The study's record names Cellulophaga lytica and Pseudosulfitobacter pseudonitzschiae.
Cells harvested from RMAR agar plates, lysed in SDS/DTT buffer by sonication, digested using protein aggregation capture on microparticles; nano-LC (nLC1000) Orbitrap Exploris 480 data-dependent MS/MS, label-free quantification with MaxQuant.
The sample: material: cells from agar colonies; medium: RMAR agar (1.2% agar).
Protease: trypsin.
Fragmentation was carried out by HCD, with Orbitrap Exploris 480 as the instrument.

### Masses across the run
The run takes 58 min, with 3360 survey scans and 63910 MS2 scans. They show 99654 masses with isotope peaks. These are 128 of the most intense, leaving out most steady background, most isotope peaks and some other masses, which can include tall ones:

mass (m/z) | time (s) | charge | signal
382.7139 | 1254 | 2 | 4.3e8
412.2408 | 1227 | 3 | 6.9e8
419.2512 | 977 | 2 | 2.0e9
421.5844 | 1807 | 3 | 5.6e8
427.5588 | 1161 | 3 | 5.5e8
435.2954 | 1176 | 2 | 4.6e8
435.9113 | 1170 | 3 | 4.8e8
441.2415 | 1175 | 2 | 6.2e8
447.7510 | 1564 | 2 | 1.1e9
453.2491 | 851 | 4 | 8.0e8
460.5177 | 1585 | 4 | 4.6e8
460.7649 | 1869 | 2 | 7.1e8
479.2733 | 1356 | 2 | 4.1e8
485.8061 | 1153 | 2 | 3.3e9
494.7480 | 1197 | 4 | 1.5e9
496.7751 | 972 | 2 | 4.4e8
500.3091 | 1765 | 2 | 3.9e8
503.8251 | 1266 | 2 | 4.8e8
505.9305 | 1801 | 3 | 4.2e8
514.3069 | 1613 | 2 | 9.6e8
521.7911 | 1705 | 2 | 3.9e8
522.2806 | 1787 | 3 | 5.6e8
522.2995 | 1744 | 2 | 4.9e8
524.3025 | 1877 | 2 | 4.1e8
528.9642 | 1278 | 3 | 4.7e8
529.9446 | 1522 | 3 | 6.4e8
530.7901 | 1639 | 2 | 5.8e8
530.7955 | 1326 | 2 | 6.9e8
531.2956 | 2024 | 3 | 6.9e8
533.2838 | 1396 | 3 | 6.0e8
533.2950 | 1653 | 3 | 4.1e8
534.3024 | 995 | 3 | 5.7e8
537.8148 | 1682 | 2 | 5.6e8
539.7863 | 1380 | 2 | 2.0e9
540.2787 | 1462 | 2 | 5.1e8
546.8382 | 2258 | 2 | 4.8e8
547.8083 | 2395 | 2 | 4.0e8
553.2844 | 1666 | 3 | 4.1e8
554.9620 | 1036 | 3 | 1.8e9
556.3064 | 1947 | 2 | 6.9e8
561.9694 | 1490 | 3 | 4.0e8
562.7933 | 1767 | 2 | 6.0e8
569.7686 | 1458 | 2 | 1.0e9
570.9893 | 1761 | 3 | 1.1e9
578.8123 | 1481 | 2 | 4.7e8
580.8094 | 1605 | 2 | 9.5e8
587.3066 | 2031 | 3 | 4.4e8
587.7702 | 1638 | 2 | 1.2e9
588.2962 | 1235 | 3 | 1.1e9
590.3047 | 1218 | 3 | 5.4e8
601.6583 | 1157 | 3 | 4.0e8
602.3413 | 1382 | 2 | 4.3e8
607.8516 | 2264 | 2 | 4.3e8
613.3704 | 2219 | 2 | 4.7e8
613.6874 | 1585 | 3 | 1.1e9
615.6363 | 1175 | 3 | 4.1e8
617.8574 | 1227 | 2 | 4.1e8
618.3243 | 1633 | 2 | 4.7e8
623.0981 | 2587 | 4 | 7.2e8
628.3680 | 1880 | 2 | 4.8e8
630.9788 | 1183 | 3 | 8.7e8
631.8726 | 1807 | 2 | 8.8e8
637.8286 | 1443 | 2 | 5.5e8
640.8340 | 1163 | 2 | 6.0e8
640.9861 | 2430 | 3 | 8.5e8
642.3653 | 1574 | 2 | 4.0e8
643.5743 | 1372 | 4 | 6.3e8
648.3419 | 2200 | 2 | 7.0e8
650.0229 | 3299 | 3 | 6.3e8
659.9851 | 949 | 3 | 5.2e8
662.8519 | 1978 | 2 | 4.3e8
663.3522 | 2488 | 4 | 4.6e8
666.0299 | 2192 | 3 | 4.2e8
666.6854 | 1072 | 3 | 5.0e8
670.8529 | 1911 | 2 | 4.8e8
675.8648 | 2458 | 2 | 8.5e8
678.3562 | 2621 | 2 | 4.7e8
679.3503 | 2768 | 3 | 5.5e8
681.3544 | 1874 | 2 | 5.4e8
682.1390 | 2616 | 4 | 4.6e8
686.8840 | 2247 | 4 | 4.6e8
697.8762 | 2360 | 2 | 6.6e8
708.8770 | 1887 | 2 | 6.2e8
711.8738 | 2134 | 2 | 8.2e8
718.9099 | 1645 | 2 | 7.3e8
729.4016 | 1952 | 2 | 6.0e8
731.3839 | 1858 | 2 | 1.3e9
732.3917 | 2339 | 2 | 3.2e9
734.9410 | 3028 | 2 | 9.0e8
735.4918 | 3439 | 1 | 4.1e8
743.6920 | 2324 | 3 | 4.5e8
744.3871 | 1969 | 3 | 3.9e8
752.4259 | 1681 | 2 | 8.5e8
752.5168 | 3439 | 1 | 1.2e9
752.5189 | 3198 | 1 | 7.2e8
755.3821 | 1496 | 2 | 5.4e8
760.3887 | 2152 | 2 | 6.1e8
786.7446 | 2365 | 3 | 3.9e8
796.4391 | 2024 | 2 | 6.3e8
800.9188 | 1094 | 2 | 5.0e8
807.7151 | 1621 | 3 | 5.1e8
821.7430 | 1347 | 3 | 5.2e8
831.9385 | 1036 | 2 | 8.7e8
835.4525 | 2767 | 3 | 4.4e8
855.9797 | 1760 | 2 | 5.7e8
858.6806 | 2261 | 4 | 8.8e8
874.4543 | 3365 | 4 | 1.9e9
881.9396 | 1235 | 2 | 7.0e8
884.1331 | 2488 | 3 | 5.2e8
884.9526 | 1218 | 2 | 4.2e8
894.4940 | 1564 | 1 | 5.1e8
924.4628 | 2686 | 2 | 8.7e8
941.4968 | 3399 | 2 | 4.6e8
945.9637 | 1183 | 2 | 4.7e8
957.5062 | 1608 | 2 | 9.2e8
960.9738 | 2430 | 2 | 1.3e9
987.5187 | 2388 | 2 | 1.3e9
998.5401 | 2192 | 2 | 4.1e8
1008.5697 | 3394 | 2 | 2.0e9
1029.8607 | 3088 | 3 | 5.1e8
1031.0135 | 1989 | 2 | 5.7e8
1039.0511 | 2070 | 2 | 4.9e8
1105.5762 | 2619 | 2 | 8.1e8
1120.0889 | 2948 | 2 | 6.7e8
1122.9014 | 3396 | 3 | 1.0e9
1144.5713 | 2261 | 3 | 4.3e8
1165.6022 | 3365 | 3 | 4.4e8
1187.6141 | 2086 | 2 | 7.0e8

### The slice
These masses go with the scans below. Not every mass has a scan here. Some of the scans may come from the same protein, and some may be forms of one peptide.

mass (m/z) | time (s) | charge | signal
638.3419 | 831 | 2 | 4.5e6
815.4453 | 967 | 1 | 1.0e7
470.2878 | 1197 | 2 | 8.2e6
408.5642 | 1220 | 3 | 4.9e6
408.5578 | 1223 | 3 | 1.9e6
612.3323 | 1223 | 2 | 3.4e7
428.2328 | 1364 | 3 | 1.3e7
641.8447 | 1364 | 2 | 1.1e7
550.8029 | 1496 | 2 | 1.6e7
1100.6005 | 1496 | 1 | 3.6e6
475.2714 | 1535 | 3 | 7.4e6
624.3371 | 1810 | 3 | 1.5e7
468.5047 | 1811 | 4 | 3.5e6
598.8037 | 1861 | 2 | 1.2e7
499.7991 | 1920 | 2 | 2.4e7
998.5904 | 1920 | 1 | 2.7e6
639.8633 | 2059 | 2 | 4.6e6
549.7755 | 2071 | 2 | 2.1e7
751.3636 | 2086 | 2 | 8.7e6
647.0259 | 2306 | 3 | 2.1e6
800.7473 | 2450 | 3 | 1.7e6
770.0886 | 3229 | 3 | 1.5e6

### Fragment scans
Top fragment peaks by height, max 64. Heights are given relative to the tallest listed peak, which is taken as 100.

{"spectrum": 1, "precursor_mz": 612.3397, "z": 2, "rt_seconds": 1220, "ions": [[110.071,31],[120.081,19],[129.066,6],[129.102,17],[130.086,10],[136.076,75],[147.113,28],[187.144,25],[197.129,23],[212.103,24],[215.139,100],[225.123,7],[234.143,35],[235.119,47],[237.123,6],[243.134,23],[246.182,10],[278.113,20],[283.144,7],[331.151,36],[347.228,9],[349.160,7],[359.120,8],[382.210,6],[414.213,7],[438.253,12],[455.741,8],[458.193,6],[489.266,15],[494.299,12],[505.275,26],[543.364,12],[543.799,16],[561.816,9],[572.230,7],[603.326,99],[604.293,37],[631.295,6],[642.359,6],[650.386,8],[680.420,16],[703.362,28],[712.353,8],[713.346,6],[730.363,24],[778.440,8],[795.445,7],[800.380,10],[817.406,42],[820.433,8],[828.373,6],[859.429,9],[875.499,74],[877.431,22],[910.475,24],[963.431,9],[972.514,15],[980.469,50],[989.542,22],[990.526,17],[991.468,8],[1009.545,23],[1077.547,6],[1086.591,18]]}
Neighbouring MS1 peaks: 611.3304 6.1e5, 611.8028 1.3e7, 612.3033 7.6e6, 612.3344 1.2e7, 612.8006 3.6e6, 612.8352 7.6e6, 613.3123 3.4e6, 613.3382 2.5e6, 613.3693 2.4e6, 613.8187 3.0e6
Possible identities:
1. TLVDDHGVIVR (prob. 0.99)
Fragment annotation:
110.071: H immonium
187.144: a2
197.129: b2-H2O
215.139: b2
455.741: y8 2+
505.275: y9 2+
543.364: y5
561.816: y10 2+
680.420: y6
795.445: y7
910.475: y8
1009.545: y9
Probably co-isolated: EIYNVDNEVK/2 at m/z 611.80, with y1 147.113, b2 243.134, y2 246.182, y4 489.266, y5 604.293, y6 703.362, y7 817.406, y8 980.469

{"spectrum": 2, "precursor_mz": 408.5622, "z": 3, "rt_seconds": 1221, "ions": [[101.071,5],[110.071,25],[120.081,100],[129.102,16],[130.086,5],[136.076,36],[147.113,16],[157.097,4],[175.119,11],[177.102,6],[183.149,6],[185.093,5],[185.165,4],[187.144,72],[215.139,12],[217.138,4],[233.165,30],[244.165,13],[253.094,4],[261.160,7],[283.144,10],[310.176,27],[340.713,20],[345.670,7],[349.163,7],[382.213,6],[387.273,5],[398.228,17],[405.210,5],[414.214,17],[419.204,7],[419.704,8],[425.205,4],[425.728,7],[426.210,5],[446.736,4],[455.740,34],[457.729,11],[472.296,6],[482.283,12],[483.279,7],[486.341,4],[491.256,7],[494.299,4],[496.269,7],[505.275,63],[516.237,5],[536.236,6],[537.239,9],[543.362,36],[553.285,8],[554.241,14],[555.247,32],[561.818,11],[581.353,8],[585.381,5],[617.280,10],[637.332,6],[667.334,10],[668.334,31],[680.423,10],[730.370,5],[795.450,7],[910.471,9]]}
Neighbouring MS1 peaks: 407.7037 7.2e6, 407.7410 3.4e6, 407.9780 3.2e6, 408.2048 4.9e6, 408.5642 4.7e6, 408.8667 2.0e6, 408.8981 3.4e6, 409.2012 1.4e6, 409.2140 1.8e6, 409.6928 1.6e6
Same neutral mass as scan 1, in a different charge state and at about the same time. Shared peaks include scan 1's b2, y5, y6, y7, y8, y8 2+, y9 2+ and y10 2+.
Possible identities:
1. TLVDDHGVIVR (prob. 0.99)
Fragment annotation:
110.071: H immonium
175.119: y1
187.144: a2
215.139: b2
340.713: y6 2+
387.273: y3
398.228: y7 2+
419.204: b8 2+
446.736: y8-H2O 2+
455.740: y8 2+
486.341: y4
496.269: y9-H2O 2+
505.275: y9 2+
543.362: y5
561.818: y10 2+
680.423: y6
795.450: y7
910.471: y8

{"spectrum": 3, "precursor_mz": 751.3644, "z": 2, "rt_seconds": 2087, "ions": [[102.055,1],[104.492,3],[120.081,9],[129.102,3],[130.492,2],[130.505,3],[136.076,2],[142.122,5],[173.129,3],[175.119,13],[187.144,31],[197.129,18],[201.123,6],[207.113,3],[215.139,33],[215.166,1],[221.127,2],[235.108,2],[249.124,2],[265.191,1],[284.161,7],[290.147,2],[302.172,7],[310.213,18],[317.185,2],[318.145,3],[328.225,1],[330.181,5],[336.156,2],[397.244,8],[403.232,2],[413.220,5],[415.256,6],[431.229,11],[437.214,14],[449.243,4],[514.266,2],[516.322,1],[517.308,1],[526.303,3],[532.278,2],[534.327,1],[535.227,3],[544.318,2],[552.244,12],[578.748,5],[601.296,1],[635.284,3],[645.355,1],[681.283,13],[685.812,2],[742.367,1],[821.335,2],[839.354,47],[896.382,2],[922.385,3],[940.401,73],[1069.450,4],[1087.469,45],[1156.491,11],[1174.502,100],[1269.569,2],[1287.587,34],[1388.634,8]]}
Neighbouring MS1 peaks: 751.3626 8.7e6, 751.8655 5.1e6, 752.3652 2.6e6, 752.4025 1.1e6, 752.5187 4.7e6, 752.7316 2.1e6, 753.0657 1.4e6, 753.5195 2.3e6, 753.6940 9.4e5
Possible identities:
1. ITISFTSAEDFDR (prob. 0.99)
Fragment annotation:
102.055: E immonium
120.081: F immonium
173.129: internal IS-CO
175.119: y1
187.144: a2
197.129: b2-H2O
201.123: internal IS
207.113: internal SF-CO
215.139: b2
221.127: internal FT-CO
235.108: internal SF
249.124: internal FT
284.161: internal TIS-H2O
290.147: y2
302.172: internal TIS
310.213: b3-H2O
318.145: internal SFT-H2O
328.225: b3
336.156: internal SFT
397.244: b4-H2O
415.256: b4
437.214: y3
449.243: internal TISF
544.318: b5-H2O
552.244: y4
578.748: y10-H2O 2+
645.355: b6-H2O
681.283: y5
685.812: y12-H2O 2+
821.335: y7-H2O
839.354: y7
922.385: y8-H2O
940.401: y8
1069.450: y9-H2O
1087.469: y9
1156.491: y10-H2O
1174.502: y10
1269.569: y11-H2O
1287.587: y11
1388.634: y12

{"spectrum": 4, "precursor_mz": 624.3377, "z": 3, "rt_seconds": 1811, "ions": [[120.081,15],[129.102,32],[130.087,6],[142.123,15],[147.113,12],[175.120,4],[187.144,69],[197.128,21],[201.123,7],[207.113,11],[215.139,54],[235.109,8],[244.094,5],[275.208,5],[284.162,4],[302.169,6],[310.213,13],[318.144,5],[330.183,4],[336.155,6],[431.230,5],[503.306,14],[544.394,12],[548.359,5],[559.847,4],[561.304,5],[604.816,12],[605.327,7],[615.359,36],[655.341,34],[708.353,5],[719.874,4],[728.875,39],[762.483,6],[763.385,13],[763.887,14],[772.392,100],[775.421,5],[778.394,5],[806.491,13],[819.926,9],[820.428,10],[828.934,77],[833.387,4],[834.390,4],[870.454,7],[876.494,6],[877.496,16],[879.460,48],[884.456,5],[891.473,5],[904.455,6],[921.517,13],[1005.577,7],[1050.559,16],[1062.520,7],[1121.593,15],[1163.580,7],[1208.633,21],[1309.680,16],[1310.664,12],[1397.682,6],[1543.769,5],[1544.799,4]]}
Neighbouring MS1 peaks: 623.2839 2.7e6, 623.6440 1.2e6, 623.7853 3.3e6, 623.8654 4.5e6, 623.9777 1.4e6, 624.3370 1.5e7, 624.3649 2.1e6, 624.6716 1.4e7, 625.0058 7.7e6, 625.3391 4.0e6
Against scan 3, this peptide measures about 369.28 Da heavier. Shared peaks include scan 3's b2. Moved by the same mass: that scan's y1 to 544.394 (y4 here), y3 to 806.491 (y6 here), y4 to 921.517 (y7 here), y5 to 1050.559 (y8 here), y7 to 1208.633 (y10 here).
Possible identities:
1. ITISFTSAEDFDRLKK (prob. 0.99)
Fragment annotation:
120.081: F immonium
129.102: y1-H2O
130.087: y1-NH3
147.113: y1
187.144: a2
197.128: b2-H2O
201.123: internal IS
207.113: internal SF-CO
215.139: b2
235.109: internal SF
275.208: y2
284.162: internal TIS-H2O
302.169: internal TIS
310.213: b3-H2O
318.144: internal SFT-H2O
336.155: internal SFT
544.394: y4
561.304: y9 2+
604.816: y10 2+
655.341: y11 2+
719.874: y12-H2O 2+
728.875: y12 2+
763.385: y13-H2O 2+
763.887: y13-H2O 2+ isotope
772.392: y13 2+
806.491: y6
819.926: y14-H2O 2+
820.428: y14-NH3 2+
828.934: y14 2+
870.454: y15-H2O 2+
879.460: y15 2+
921.517: y7
1050.559: y8
1121.593: y9
1208.633: y10
1309.680: y11
1543.769: y13

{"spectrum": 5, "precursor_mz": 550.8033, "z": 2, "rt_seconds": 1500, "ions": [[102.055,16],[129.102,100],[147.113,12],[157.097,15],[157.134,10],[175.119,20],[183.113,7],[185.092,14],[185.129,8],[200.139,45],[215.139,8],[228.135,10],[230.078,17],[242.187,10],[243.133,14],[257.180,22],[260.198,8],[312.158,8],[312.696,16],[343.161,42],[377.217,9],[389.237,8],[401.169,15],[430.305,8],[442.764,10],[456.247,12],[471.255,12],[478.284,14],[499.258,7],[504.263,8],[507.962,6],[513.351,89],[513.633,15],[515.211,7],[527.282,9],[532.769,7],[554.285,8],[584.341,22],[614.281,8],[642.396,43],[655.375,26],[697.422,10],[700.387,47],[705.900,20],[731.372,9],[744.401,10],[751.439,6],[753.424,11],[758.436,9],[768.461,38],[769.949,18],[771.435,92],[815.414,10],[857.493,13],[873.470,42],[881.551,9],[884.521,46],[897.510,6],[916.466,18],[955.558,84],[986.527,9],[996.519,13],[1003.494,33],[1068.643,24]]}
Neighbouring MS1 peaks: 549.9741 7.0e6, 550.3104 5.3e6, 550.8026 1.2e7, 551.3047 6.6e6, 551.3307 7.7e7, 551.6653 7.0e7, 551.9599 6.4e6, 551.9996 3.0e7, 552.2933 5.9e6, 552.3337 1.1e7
Possible identities:
1. NLDDNVAVLK (prob. 0.90)
Fragment annotation:
129.102: y1-H2O
147.113: y1
200.139: a2
228.135: b2
260.198: y2
343.161: b3
430.305: y4
758.436: y7
873.470: y8
Probably co-isolated: IKNDLIAIEEPIKR/3 at m/z 551.33, with y1 175.119, b2 242.187, b4 471.255, y4 513.351, b5 584.341, y5 642.396, b6 697.422, b7 768.461, y6 771.435, b8 881.551, y7 884.521, y8 955.558, y9 1068.643

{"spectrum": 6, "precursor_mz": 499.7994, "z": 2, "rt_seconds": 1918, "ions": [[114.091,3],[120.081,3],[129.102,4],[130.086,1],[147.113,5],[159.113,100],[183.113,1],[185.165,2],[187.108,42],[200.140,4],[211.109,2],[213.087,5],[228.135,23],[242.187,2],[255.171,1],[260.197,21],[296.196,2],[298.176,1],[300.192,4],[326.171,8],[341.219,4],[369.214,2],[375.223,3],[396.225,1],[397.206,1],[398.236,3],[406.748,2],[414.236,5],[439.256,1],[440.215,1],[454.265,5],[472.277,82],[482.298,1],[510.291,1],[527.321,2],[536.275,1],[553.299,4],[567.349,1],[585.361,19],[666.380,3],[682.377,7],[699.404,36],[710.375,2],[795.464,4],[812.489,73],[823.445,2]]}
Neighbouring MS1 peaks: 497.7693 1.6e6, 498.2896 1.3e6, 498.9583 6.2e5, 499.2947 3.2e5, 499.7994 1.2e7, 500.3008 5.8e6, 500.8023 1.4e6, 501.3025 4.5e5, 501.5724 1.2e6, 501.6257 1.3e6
Possible identities:
1. SVLNIPDLK (prob. 0.99)
Fragment annotation:
129.102: y1-H2O
130.086: y1-NH3
147.113: y1
159.113: a2
187.108: b2
200.140: internal LN-CO
213.087: internal PD
228.135: internal LN
242.187: y2-H2O
260.197: y2
300.192: b3
326.171: internal IPD
341.219: internal LNI
375.223: y3
396.225: b4-H2O
397.206: b4-NH3
398.236: y7-NH3 2+
406.748: y7 2+
414.236: b4
439.256: internal IPDL
440.215: internal NIPD
454.265: y4-H2O
472.277: y4
510.291: b5-NH3
527.321: b5
567.349: y5-H2O
585.361: y5
682.377: y6-NH3
699.404: y6
795.464: y7-NH3
812.489: y7

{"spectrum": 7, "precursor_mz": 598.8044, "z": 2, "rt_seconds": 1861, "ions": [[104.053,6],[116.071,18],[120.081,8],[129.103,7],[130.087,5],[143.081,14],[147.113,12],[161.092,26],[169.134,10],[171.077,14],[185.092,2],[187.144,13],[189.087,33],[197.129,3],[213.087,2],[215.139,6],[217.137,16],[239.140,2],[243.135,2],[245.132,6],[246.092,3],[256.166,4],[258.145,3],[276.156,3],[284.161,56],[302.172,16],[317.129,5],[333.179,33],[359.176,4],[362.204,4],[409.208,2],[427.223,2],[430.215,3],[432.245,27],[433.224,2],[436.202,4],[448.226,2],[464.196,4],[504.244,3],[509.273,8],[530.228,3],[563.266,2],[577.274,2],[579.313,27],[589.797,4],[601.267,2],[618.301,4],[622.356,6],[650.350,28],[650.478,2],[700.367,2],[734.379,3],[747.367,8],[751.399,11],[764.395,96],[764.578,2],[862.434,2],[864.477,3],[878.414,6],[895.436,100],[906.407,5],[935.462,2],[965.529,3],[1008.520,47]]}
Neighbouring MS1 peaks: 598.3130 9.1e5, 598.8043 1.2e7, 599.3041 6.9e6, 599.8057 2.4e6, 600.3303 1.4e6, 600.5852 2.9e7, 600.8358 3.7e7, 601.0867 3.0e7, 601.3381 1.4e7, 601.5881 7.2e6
Possible identities:
1. STLMNAFVGEK (prob. 0.99)
Fragment annotation:
104.053: M immonium
120.081: F immonium
129.103: y1-H2O
130.087: y1-NH3
147.113: y1
161.092: a2
171.077: b2-H2O
187.144: internal TL-CO
189.087: b2
197.129: internal TL-H2O
215.139: internal TL
217.137: internal LM-CO
245.132: internal LM
246.092: internal MN
258.145: y2-H2O
276.156: y2
284.161: b3-H2O
302.172: b3
317.129: internal MNA
333.179: y3
359.176: internal LMN
430.215: internal LMNA
432.245: y4
448.226: y8 2+
464.196: internal MNAF
530.228: b5-NH3
579.313: y5
589.797: p-H2O 2+
601.267: b6-NH3
650.350: y6
747.367: y7-NH3
764.395: y7
878.414: y8-NH3
895.436: y8
1008.520: y9
Probably co-isolated: ETTLEIFNTK/2 at m/z 598.32, with y3 362.204, y4 509.273, y5 622.356, y6 751.399, y7 864.477, y8 965.529

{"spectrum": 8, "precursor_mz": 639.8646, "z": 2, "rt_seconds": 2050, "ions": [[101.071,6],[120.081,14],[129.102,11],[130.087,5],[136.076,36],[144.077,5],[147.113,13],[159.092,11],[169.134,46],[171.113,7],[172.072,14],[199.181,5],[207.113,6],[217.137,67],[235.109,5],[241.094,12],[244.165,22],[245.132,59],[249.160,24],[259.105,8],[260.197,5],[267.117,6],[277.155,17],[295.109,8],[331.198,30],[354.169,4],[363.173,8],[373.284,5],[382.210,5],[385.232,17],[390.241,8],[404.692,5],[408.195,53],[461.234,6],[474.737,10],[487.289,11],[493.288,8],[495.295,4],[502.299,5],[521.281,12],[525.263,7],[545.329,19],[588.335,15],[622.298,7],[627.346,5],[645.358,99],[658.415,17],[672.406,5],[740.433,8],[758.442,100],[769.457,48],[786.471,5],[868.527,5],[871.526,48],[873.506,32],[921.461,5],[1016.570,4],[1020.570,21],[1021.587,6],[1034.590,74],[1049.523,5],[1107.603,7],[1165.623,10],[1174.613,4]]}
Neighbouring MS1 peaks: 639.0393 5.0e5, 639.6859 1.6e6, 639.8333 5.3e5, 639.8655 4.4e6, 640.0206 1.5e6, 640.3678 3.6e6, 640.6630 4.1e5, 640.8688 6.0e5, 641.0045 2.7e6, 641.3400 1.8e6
Possible identities:
1. LMYLLGTGVSPK (prob. 0.99)
Fragment annotation:
129.102: y1-H2O
130.087: y1-NH3
136.076: Y immonium
147.113: y1
171.113: internal LG
217.137: a2
244.165: y2
245.132: b2
249.160: internal YL-CO
267.117: internal MY-CO
277.155: internal YL
295.109: internal MY
331.198: y3
390.241: internal YLL
408.195: b3
487.289: y5
493.288: a4
521.281: b4
588.335: y6
627.346: y7-H2O
645.358: y7
740.433: y8-H2O
758.442: y8
871.526: y9
1016.570: y10-H2O
1034.590: y10
1165.623: y11
Probably co-isolated: TPGGTAHWLQVPGINIAGK/3 at m/z 639.69, with y5 502.299, b7 622.298, y7 672.406, y8 769.457, y9 868.527, b9 921.461, b10 1049.523

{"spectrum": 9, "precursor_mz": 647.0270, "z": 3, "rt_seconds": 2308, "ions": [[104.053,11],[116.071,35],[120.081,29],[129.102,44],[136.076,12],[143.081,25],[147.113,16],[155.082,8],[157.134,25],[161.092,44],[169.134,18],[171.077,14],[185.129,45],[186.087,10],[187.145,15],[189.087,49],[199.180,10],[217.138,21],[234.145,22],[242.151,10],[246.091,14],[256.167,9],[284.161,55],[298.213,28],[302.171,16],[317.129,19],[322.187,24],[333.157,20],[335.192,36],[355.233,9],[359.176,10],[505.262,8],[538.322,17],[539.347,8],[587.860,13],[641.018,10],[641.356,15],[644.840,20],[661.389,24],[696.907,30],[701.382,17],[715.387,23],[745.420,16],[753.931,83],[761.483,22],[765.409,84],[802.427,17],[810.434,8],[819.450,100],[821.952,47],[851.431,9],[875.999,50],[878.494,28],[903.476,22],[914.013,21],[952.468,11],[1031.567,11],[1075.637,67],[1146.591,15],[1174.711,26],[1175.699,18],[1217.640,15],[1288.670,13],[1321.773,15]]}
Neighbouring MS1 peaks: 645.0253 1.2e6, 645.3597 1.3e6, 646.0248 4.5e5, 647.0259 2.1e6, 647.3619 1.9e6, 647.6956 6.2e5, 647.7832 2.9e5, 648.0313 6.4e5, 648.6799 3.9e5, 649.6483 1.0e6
Relative to scan 7, this peptide measures about 742.46 Da heavier. Shared peaks include that scan's b2, b3 and y1. Moved by the same mass, divided by the ion's charge: that scan's y3 to 1075.637 (y10 here), y4 to 1174.711 (y11 here), y5 to 1321.773 (y12 here), y8 2+ to 819.450 (y15 2+ here).
Possible identities:
1. STLMNAFVGEKLSIITSK (prob. 0.99)
Fragment annotation:
104.053: M immonium
120.081: F immonium
129.102: y1-H2O
147.113: y1
161.092: a2
171.077: b2-H2O
186.087: internal NA
189.087: b2
234.145: y2
246.091: internal MN
284.161: b3-H2O
302.171: b3
317.129: internal MNA
333.157: internal NAF
335.192: y3
359.176: internal LMN
538.322: y10 2+
587.860: y11 2+
641.018: p-H2O 3+
641.356: p-H2O 3+ isotope
661.389: y12 2+
696.907: y13 2+
745.420: y14-NH3 2+
753.931: y14 2+
761.483: y7
819.450: y15 2+
875.999: y16 2+
1075.637: y10
1174.711: y11
1321.773: y12

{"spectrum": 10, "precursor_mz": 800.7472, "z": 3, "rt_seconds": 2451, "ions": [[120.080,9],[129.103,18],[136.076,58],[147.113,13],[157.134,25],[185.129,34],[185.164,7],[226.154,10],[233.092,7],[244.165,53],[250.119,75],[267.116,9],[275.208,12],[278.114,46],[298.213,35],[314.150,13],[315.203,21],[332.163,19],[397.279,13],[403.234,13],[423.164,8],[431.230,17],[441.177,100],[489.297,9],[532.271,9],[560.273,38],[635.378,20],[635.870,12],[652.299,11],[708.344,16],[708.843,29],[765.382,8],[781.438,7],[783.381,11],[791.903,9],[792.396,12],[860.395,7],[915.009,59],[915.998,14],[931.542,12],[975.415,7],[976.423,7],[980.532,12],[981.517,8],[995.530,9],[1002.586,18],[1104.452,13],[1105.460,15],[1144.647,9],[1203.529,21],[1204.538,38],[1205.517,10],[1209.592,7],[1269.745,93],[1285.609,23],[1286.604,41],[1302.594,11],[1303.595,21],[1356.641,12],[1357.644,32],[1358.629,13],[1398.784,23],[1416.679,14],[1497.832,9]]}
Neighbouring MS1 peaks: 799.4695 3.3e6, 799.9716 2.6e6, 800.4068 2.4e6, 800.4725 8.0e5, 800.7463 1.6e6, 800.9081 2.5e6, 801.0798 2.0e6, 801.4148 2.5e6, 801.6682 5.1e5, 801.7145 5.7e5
Possible identities:
1. NYYMPSFVEPGLATELVVDKK (prob. 0.99)
Fragment annotation:
120.080: F immonium
129.103: y1-H2O
136.076: Y immonium
147.113: y1
157.134: internal LA-CO
185.129: internal LA
250.119: a2
275.208: y2
278.114: b2
314.150: internal PSF-H2O
332.163: internal PSF
423.164: b3-H2O
431.230: internal PSFV
441.177: b3
489.297: y4
560.273: internal PSFVE
635.378: y12 2+
915.009: y17 2+
931.542: y8
980.532: y18 2+
1002.586: y9
1269.745: y12
1398.784: y13

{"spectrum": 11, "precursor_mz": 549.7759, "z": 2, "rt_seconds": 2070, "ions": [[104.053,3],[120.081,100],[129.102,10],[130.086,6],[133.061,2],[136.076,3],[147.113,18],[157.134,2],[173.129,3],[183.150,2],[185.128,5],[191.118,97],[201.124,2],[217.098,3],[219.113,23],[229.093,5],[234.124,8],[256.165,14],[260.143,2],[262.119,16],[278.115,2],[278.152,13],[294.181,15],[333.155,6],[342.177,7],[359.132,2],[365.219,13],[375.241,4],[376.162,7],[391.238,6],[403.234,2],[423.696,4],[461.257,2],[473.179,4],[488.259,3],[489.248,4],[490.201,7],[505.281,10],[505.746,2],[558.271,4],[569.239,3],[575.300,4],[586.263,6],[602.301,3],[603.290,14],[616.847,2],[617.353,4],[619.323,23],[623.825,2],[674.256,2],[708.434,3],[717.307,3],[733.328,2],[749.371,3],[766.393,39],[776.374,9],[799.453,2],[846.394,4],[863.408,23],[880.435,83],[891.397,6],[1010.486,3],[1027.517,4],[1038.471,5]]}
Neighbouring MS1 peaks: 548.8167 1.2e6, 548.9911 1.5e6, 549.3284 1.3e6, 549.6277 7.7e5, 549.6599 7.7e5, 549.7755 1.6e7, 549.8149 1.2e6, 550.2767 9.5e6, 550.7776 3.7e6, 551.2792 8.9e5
Possible identities:
1. AFNFNNLMK (prob. 0.99)
Fragment annotation:
104.053: M immonium
120.081: F immonium
129.102: y1-H2O
130.086: y1-NH3
147.113: y1
191.118: a2
219.113: b2
229.093: internal NN
234.124: internal FN-CO
260.143: y2-H2O
262.119: internal FN
278.152: y2
333.155: b3
342.177: internal NNL
376.162: internal NFN
391.238: y3
488.259: y4-NH3
489.248: internal FNNL
505.281: y4
505.746: y8-NH3 2+
602.301: y5-NH3
619.323: y5
749.371: y6-NH3
766.393: y6
863.408: y7-NH3
880.435: y7
1010.486: y8-NH3

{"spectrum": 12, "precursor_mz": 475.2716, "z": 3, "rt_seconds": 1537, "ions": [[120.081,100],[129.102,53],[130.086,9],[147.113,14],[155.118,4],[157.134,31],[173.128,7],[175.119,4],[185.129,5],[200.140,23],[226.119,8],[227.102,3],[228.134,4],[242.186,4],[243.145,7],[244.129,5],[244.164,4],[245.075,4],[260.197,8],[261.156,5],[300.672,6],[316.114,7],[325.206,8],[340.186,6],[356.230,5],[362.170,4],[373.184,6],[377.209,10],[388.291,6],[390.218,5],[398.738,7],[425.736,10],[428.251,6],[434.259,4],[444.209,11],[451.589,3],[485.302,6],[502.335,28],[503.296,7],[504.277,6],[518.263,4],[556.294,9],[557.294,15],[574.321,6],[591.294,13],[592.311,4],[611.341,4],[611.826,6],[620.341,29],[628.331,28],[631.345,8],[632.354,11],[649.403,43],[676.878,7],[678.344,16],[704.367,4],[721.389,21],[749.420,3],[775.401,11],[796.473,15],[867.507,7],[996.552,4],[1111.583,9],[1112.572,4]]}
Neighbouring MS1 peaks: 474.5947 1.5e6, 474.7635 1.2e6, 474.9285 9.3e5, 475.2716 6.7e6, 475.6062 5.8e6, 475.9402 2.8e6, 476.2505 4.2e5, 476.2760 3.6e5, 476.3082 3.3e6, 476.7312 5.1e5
Possible identities:
1. ALKDEAFFNKLK (prob. 0.99)
Fragment annotation:
120.081: F immonium
129.102: y1-H2O
130.086: y1-NH3
147.113: y1
157.134: a2
185.129: b2
242.186: y2-H2O
243.145: internal NK
244.129: internal KD
245.075: internal DE
260.197: y2
316.114: internal DEA
325.206: y5 2+
356.230: internal NKL
388.291: y3
398.738: y6 2+
428.251: b4
434.259: y7 2+
444.209: internal KDEA
451.589: y11 3+
502.335: y4
503.296: internal FNKL
556.294: y9 2+
557.294: b5
611.341: y10-H2O 2+
611.826: y10-NH3 2+
620.341: y10 2+
628.331: b6
649.403: y5
676.878: y11 2+
775.401: b7
796.473: y6
867.507: y7
996.552: y8
1111.583: y9

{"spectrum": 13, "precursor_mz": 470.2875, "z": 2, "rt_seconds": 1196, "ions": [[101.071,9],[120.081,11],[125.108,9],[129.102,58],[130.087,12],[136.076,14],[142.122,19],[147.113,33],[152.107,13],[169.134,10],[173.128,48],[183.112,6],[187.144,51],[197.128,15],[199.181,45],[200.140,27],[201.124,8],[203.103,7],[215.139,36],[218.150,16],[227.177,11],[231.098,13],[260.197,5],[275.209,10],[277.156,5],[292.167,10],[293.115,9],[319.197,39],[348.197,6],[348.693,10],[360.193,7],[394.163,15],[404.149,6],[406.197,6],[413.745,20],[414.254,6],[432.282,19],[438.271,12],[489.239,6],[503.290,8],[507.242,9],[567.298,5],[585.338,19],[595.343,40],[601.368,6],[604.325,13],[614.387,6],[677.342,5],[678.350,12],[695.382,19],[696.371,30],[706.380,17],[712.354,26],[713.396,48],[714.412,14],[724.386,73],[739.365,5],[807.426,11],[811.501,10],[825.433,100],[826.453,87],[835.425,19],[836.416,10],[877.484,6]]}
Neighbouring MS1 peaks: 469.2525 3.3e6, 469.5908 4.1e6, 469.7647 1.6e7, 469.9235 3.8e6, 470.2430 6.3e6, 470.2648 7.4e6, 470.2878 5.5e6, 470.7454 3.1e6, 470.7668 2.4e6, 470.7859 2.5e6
Possible identities:
1. ILQFYKK (prob. 0.99)
Fragment annotation:
101.071: Q immonium
120.081: F immonium
129.102: y1-H2O
130.087: y1-NH3
136.076: Y immonium
147.113: y1
199.181: a2
227.177: b2
275.209: y2
348.693: y5-NH3 2+
413.745: y6 2+
438.271: y3
585.338: y4
696.371: y5-NH3
713.396: y5
Probably co-isolated: LTEYLTAK/2 at m/z 469.76, with b2 215.139, y2 218.150, y3 319.197, y4 432.282, b4 507.242, y5 595.343, y6 724.386, y7 825.433

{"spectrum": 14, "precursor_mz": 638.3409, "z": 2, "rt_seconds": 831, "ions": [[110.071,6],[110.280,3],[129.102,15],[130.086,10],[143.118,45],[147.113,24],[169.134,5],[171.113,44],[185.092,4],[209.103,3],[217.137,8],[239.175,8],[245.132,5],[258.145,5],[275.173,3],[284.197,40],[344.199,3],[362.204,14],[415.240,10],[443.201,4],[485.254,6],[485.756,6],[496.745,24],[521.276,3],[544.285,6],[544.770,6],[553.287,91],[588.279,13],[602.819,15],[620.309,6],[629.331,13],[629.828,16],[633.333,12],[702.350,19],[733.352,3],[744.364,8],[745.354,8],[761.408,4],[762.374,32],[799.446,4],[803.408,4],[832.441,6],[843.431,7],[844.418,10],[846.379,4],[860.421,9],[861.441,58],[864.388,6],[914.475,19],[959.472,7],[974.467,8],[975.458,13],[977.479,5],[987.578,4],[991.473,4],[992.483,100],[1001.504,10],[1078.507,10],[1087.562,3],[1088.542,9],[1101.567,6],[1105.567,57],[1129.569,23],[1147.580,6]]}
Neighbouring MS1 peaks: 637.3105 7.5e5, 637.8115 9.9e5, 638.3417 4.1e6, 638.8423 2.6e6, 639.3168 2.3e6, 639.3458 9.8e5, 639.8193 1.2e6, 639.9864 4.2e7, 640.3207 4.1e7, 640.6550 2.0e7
Possible identities:
1. AVIMVERDSQK (prob. 0.99)
Fragment annotation:
129.102: y1-H2O
130.086: y1-NH3
143.118: a2
147.113: y1
171.113: b2
217.137: internal IM-CO
245.132: internal IM
258.145: y2-NH3
275.173: y2
284.197: b3
344.199: internal VIM
362.204: y3
415.240: b4
496.745: y8 2+
544.285: y9-H2O 2+
544.770: y9-NH3 2+
553.287: y9 2+
602.819: y10 2+
629.331: p-H2O 2+
629.828: p-NH3 2+
633.333: y5
744.364: y6-H2O
745.354: y6-NH3
762.374: y6
799.446: b7
843.431: y7-H2O
844.418: y7-NH3
861.441: y7
914.475: b8
974.467: y8-H2O
975.458: y8-NH3
992.483: y8
1001.504: b9
1087.562: y9-H2O
1088.542: y9-NH3
1101.567: a10
1105.567: y9
1129.569: b10

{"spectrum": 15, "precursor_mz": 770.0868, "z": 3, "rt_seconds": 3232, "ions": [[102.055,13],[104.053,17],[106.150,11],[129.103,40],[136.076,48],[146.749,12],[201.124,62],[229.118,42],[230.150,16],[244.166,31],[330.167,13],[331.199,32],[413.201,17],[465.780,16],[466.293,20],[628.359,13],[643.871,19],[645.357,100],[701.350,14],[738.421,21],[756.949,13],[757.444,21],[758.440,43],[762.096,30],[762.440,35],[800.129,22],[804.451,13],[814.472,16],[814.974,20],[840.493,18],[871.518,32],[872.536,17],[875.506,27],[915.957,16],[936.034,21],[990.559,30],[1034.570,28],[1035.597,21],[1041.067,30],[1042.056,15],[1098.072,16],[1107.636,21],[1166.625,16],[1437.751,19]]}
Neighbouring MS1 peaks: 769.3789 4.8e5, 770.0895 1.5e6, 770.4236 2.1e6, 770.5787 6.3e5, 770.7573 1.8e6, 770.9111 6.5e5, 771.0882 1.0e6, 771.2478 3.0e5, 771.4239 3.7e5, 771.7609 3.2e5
Compared with scan 8, the neutral mass is about 1029.52 Da heavier. The peaks in common include scan 8's y2, y3, y7, y8, y9 and y10. Moved by the same mass: scan 8's b3 to 1437.751 (b13 here).
Possible identities:
1. DITTEAAVTKLMYLLGTGVSPK (prob. 0.90)
Fragment annotation:
102.055: E immonium
104.053: M immonium
129.103: y1-H2O
136.076: Y immonium
201.124: a2
229.118: b2
230.150: internal TK
244.166: y2
330.167: b3
331.199: y3
413.201: b4-H2O
645.357: y7
758.440: y8
871.518: y9
1034.570: y10
1437.751: b13

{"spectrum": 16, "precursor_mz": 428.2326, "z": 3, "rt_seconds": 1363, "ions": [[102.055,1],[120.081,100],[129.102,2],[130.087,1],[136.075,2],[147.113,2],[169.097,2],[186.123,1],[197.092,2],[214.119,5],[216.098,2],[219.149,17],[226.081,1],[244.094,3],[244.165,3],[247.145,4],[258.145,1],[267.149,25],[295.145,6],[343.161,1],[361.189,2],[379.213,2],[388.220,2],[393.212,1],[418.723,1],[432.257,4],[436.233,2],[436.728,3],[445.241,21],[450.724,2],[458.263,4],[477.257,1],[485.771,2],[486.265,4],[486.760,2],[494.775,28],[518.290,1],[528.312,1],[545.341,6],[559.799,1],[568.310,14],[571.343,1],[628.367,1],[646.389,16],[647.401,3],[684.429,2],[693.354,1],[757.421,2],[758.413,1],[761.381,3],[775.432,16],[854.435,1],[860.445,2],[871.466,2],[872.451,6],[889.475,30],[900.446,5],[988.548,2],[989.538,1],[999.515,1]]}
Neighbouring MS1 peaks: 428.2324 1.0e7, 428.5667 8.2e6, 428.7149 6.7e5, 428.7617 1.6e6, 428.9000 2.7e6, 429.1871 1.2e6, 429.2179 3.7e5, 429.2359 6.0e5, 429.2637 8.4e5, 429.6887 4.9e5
Possible identities:
1. FFVNETIREK (prob. 0.99)
Fragment annotation:
102.055: E immonium
120.081: F immonium
129.102: y1-H2O
130.087: y1-NH3
147.113: y1
186.123: internal VN-CO
214.119: internal VN
216.098: internal NE-CO
219.149: internal FV-CO
226.081: internal NE-H2O
244.094: internal NE
247.145: internal FV
258.145: y2-H2O
267.149: a2
295.145: b2
343.161: internal VNE
361.189: internal FVN
379.213: y6-H2O 2+
388.220: y6 2+
432.257: y3
436.233: y7-H2O 2+
436.728: y7-NH3 2+
445.241: y7 2+
485.771: y8-H2O 2+
486.265: y8-NH3 2+
494.775: y8 2+
528.312: y4-NH3
545.341: y4
559.799: y9-NH3 2+
568.310: y9 2+
646.389: y5
757.421: y6-H2O
775.432: y6
871.466: y7-H2O
872.451: y7-NH3
889.475: y7
988.548: y8

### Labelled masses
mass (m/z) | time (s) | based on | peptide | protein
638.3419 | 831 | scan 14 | AVIMVERDSQK | era
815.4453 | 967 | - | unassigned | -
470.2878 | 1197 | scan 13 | ILQFYKK | era
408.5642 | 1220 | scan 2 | TLVDDHGVIVR | TRAP transporter substrate-binding protein (A0A9Q2NNM1)
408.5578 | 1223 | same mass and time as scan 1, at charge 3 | TLVDDHGVIVR | TRAP transporter substrate-binding protein (A0A9Q2NNM1)
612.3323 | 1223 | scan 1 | TLVDDHGVIVR | TRAP transporter substrate-binding protein (A0A9Q2NNM1)
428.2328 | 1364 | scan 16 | FFVNETIREK | era
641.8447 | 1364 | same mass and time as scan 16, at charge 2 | FFVNETIREK | era
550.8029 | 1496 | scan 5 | NLDDNVAVLK | asparaginase (F0RC14)
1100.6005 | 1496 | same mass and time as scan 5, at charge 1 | NLDDNVAVLK | asparaginase (F0RC14)
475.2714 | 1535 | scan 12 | ALKDEAFFNKLK | era
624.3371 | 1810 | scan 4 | ITISFTSAEDFDRLKK | ParB-like partition protein (F0RH45)
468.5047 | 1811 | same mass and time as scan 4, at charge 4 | ITISFTSAEDFDRLKK | ParB-like partition protein (F0RH45)
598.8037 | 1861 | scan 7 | STLMNAFVGEK | era
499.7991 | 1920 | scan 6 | SVLNIPDLK | asparaginase (F0RC14)
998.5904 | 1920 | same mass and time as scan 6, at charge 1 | SVLNIPDLK | asparaginase (F0RC14)
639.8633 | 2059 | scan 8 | LMYLLGTGVSPK | asparaginase (F0RC14)
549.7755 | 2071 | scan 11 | AFNFNNLMK | asparaginase (F0RC14)
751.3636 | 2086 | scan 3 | ITISFTSAEDFDR | ParB-like partition protein (F0RH45)
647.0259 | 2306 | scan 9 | STLMNAFVGEKLSIITSK | era
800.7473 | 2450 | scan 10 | NYYMPSFVEPGLATELVVDKK | TRAP transporter substrate-binding protein (A0A9Q2NNM1)
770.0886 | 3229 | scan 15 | DITTEAAVTKLMYLLGTGVSPK | asparaginase (F0RC14)

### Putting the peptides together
- Scans 1, 2 and 10: 2 peptides of TRAP transporter substrate-binding protein (JQX14_09290, A0A9Q2NNM1, Pseudosulfitobacter pseudonitzschiae). These scans cover residues 232-252 and 290-300 of its 364 residues.
- Scans 3 and 4: 2 peptides of ParB-like partition protein (Celly_0248, F0RH45). These scans cover residues 281-296 of its 301 residues.
- Scans 5, 6, 8, 11 and 15: 5 peptides of asparaginase (Celly_1825, F0RC14). These scans cover residues 29-37, 213-222, 234-242 and 306-327 of its 342 residues.
- Scans 7, 9, 12, 13, 14 and 16: 6 peptides of GTPase Era (era, F0RBS7). These scans cover residues 19-36, 98-109, 187-203 and 227-237 of its 294 residues.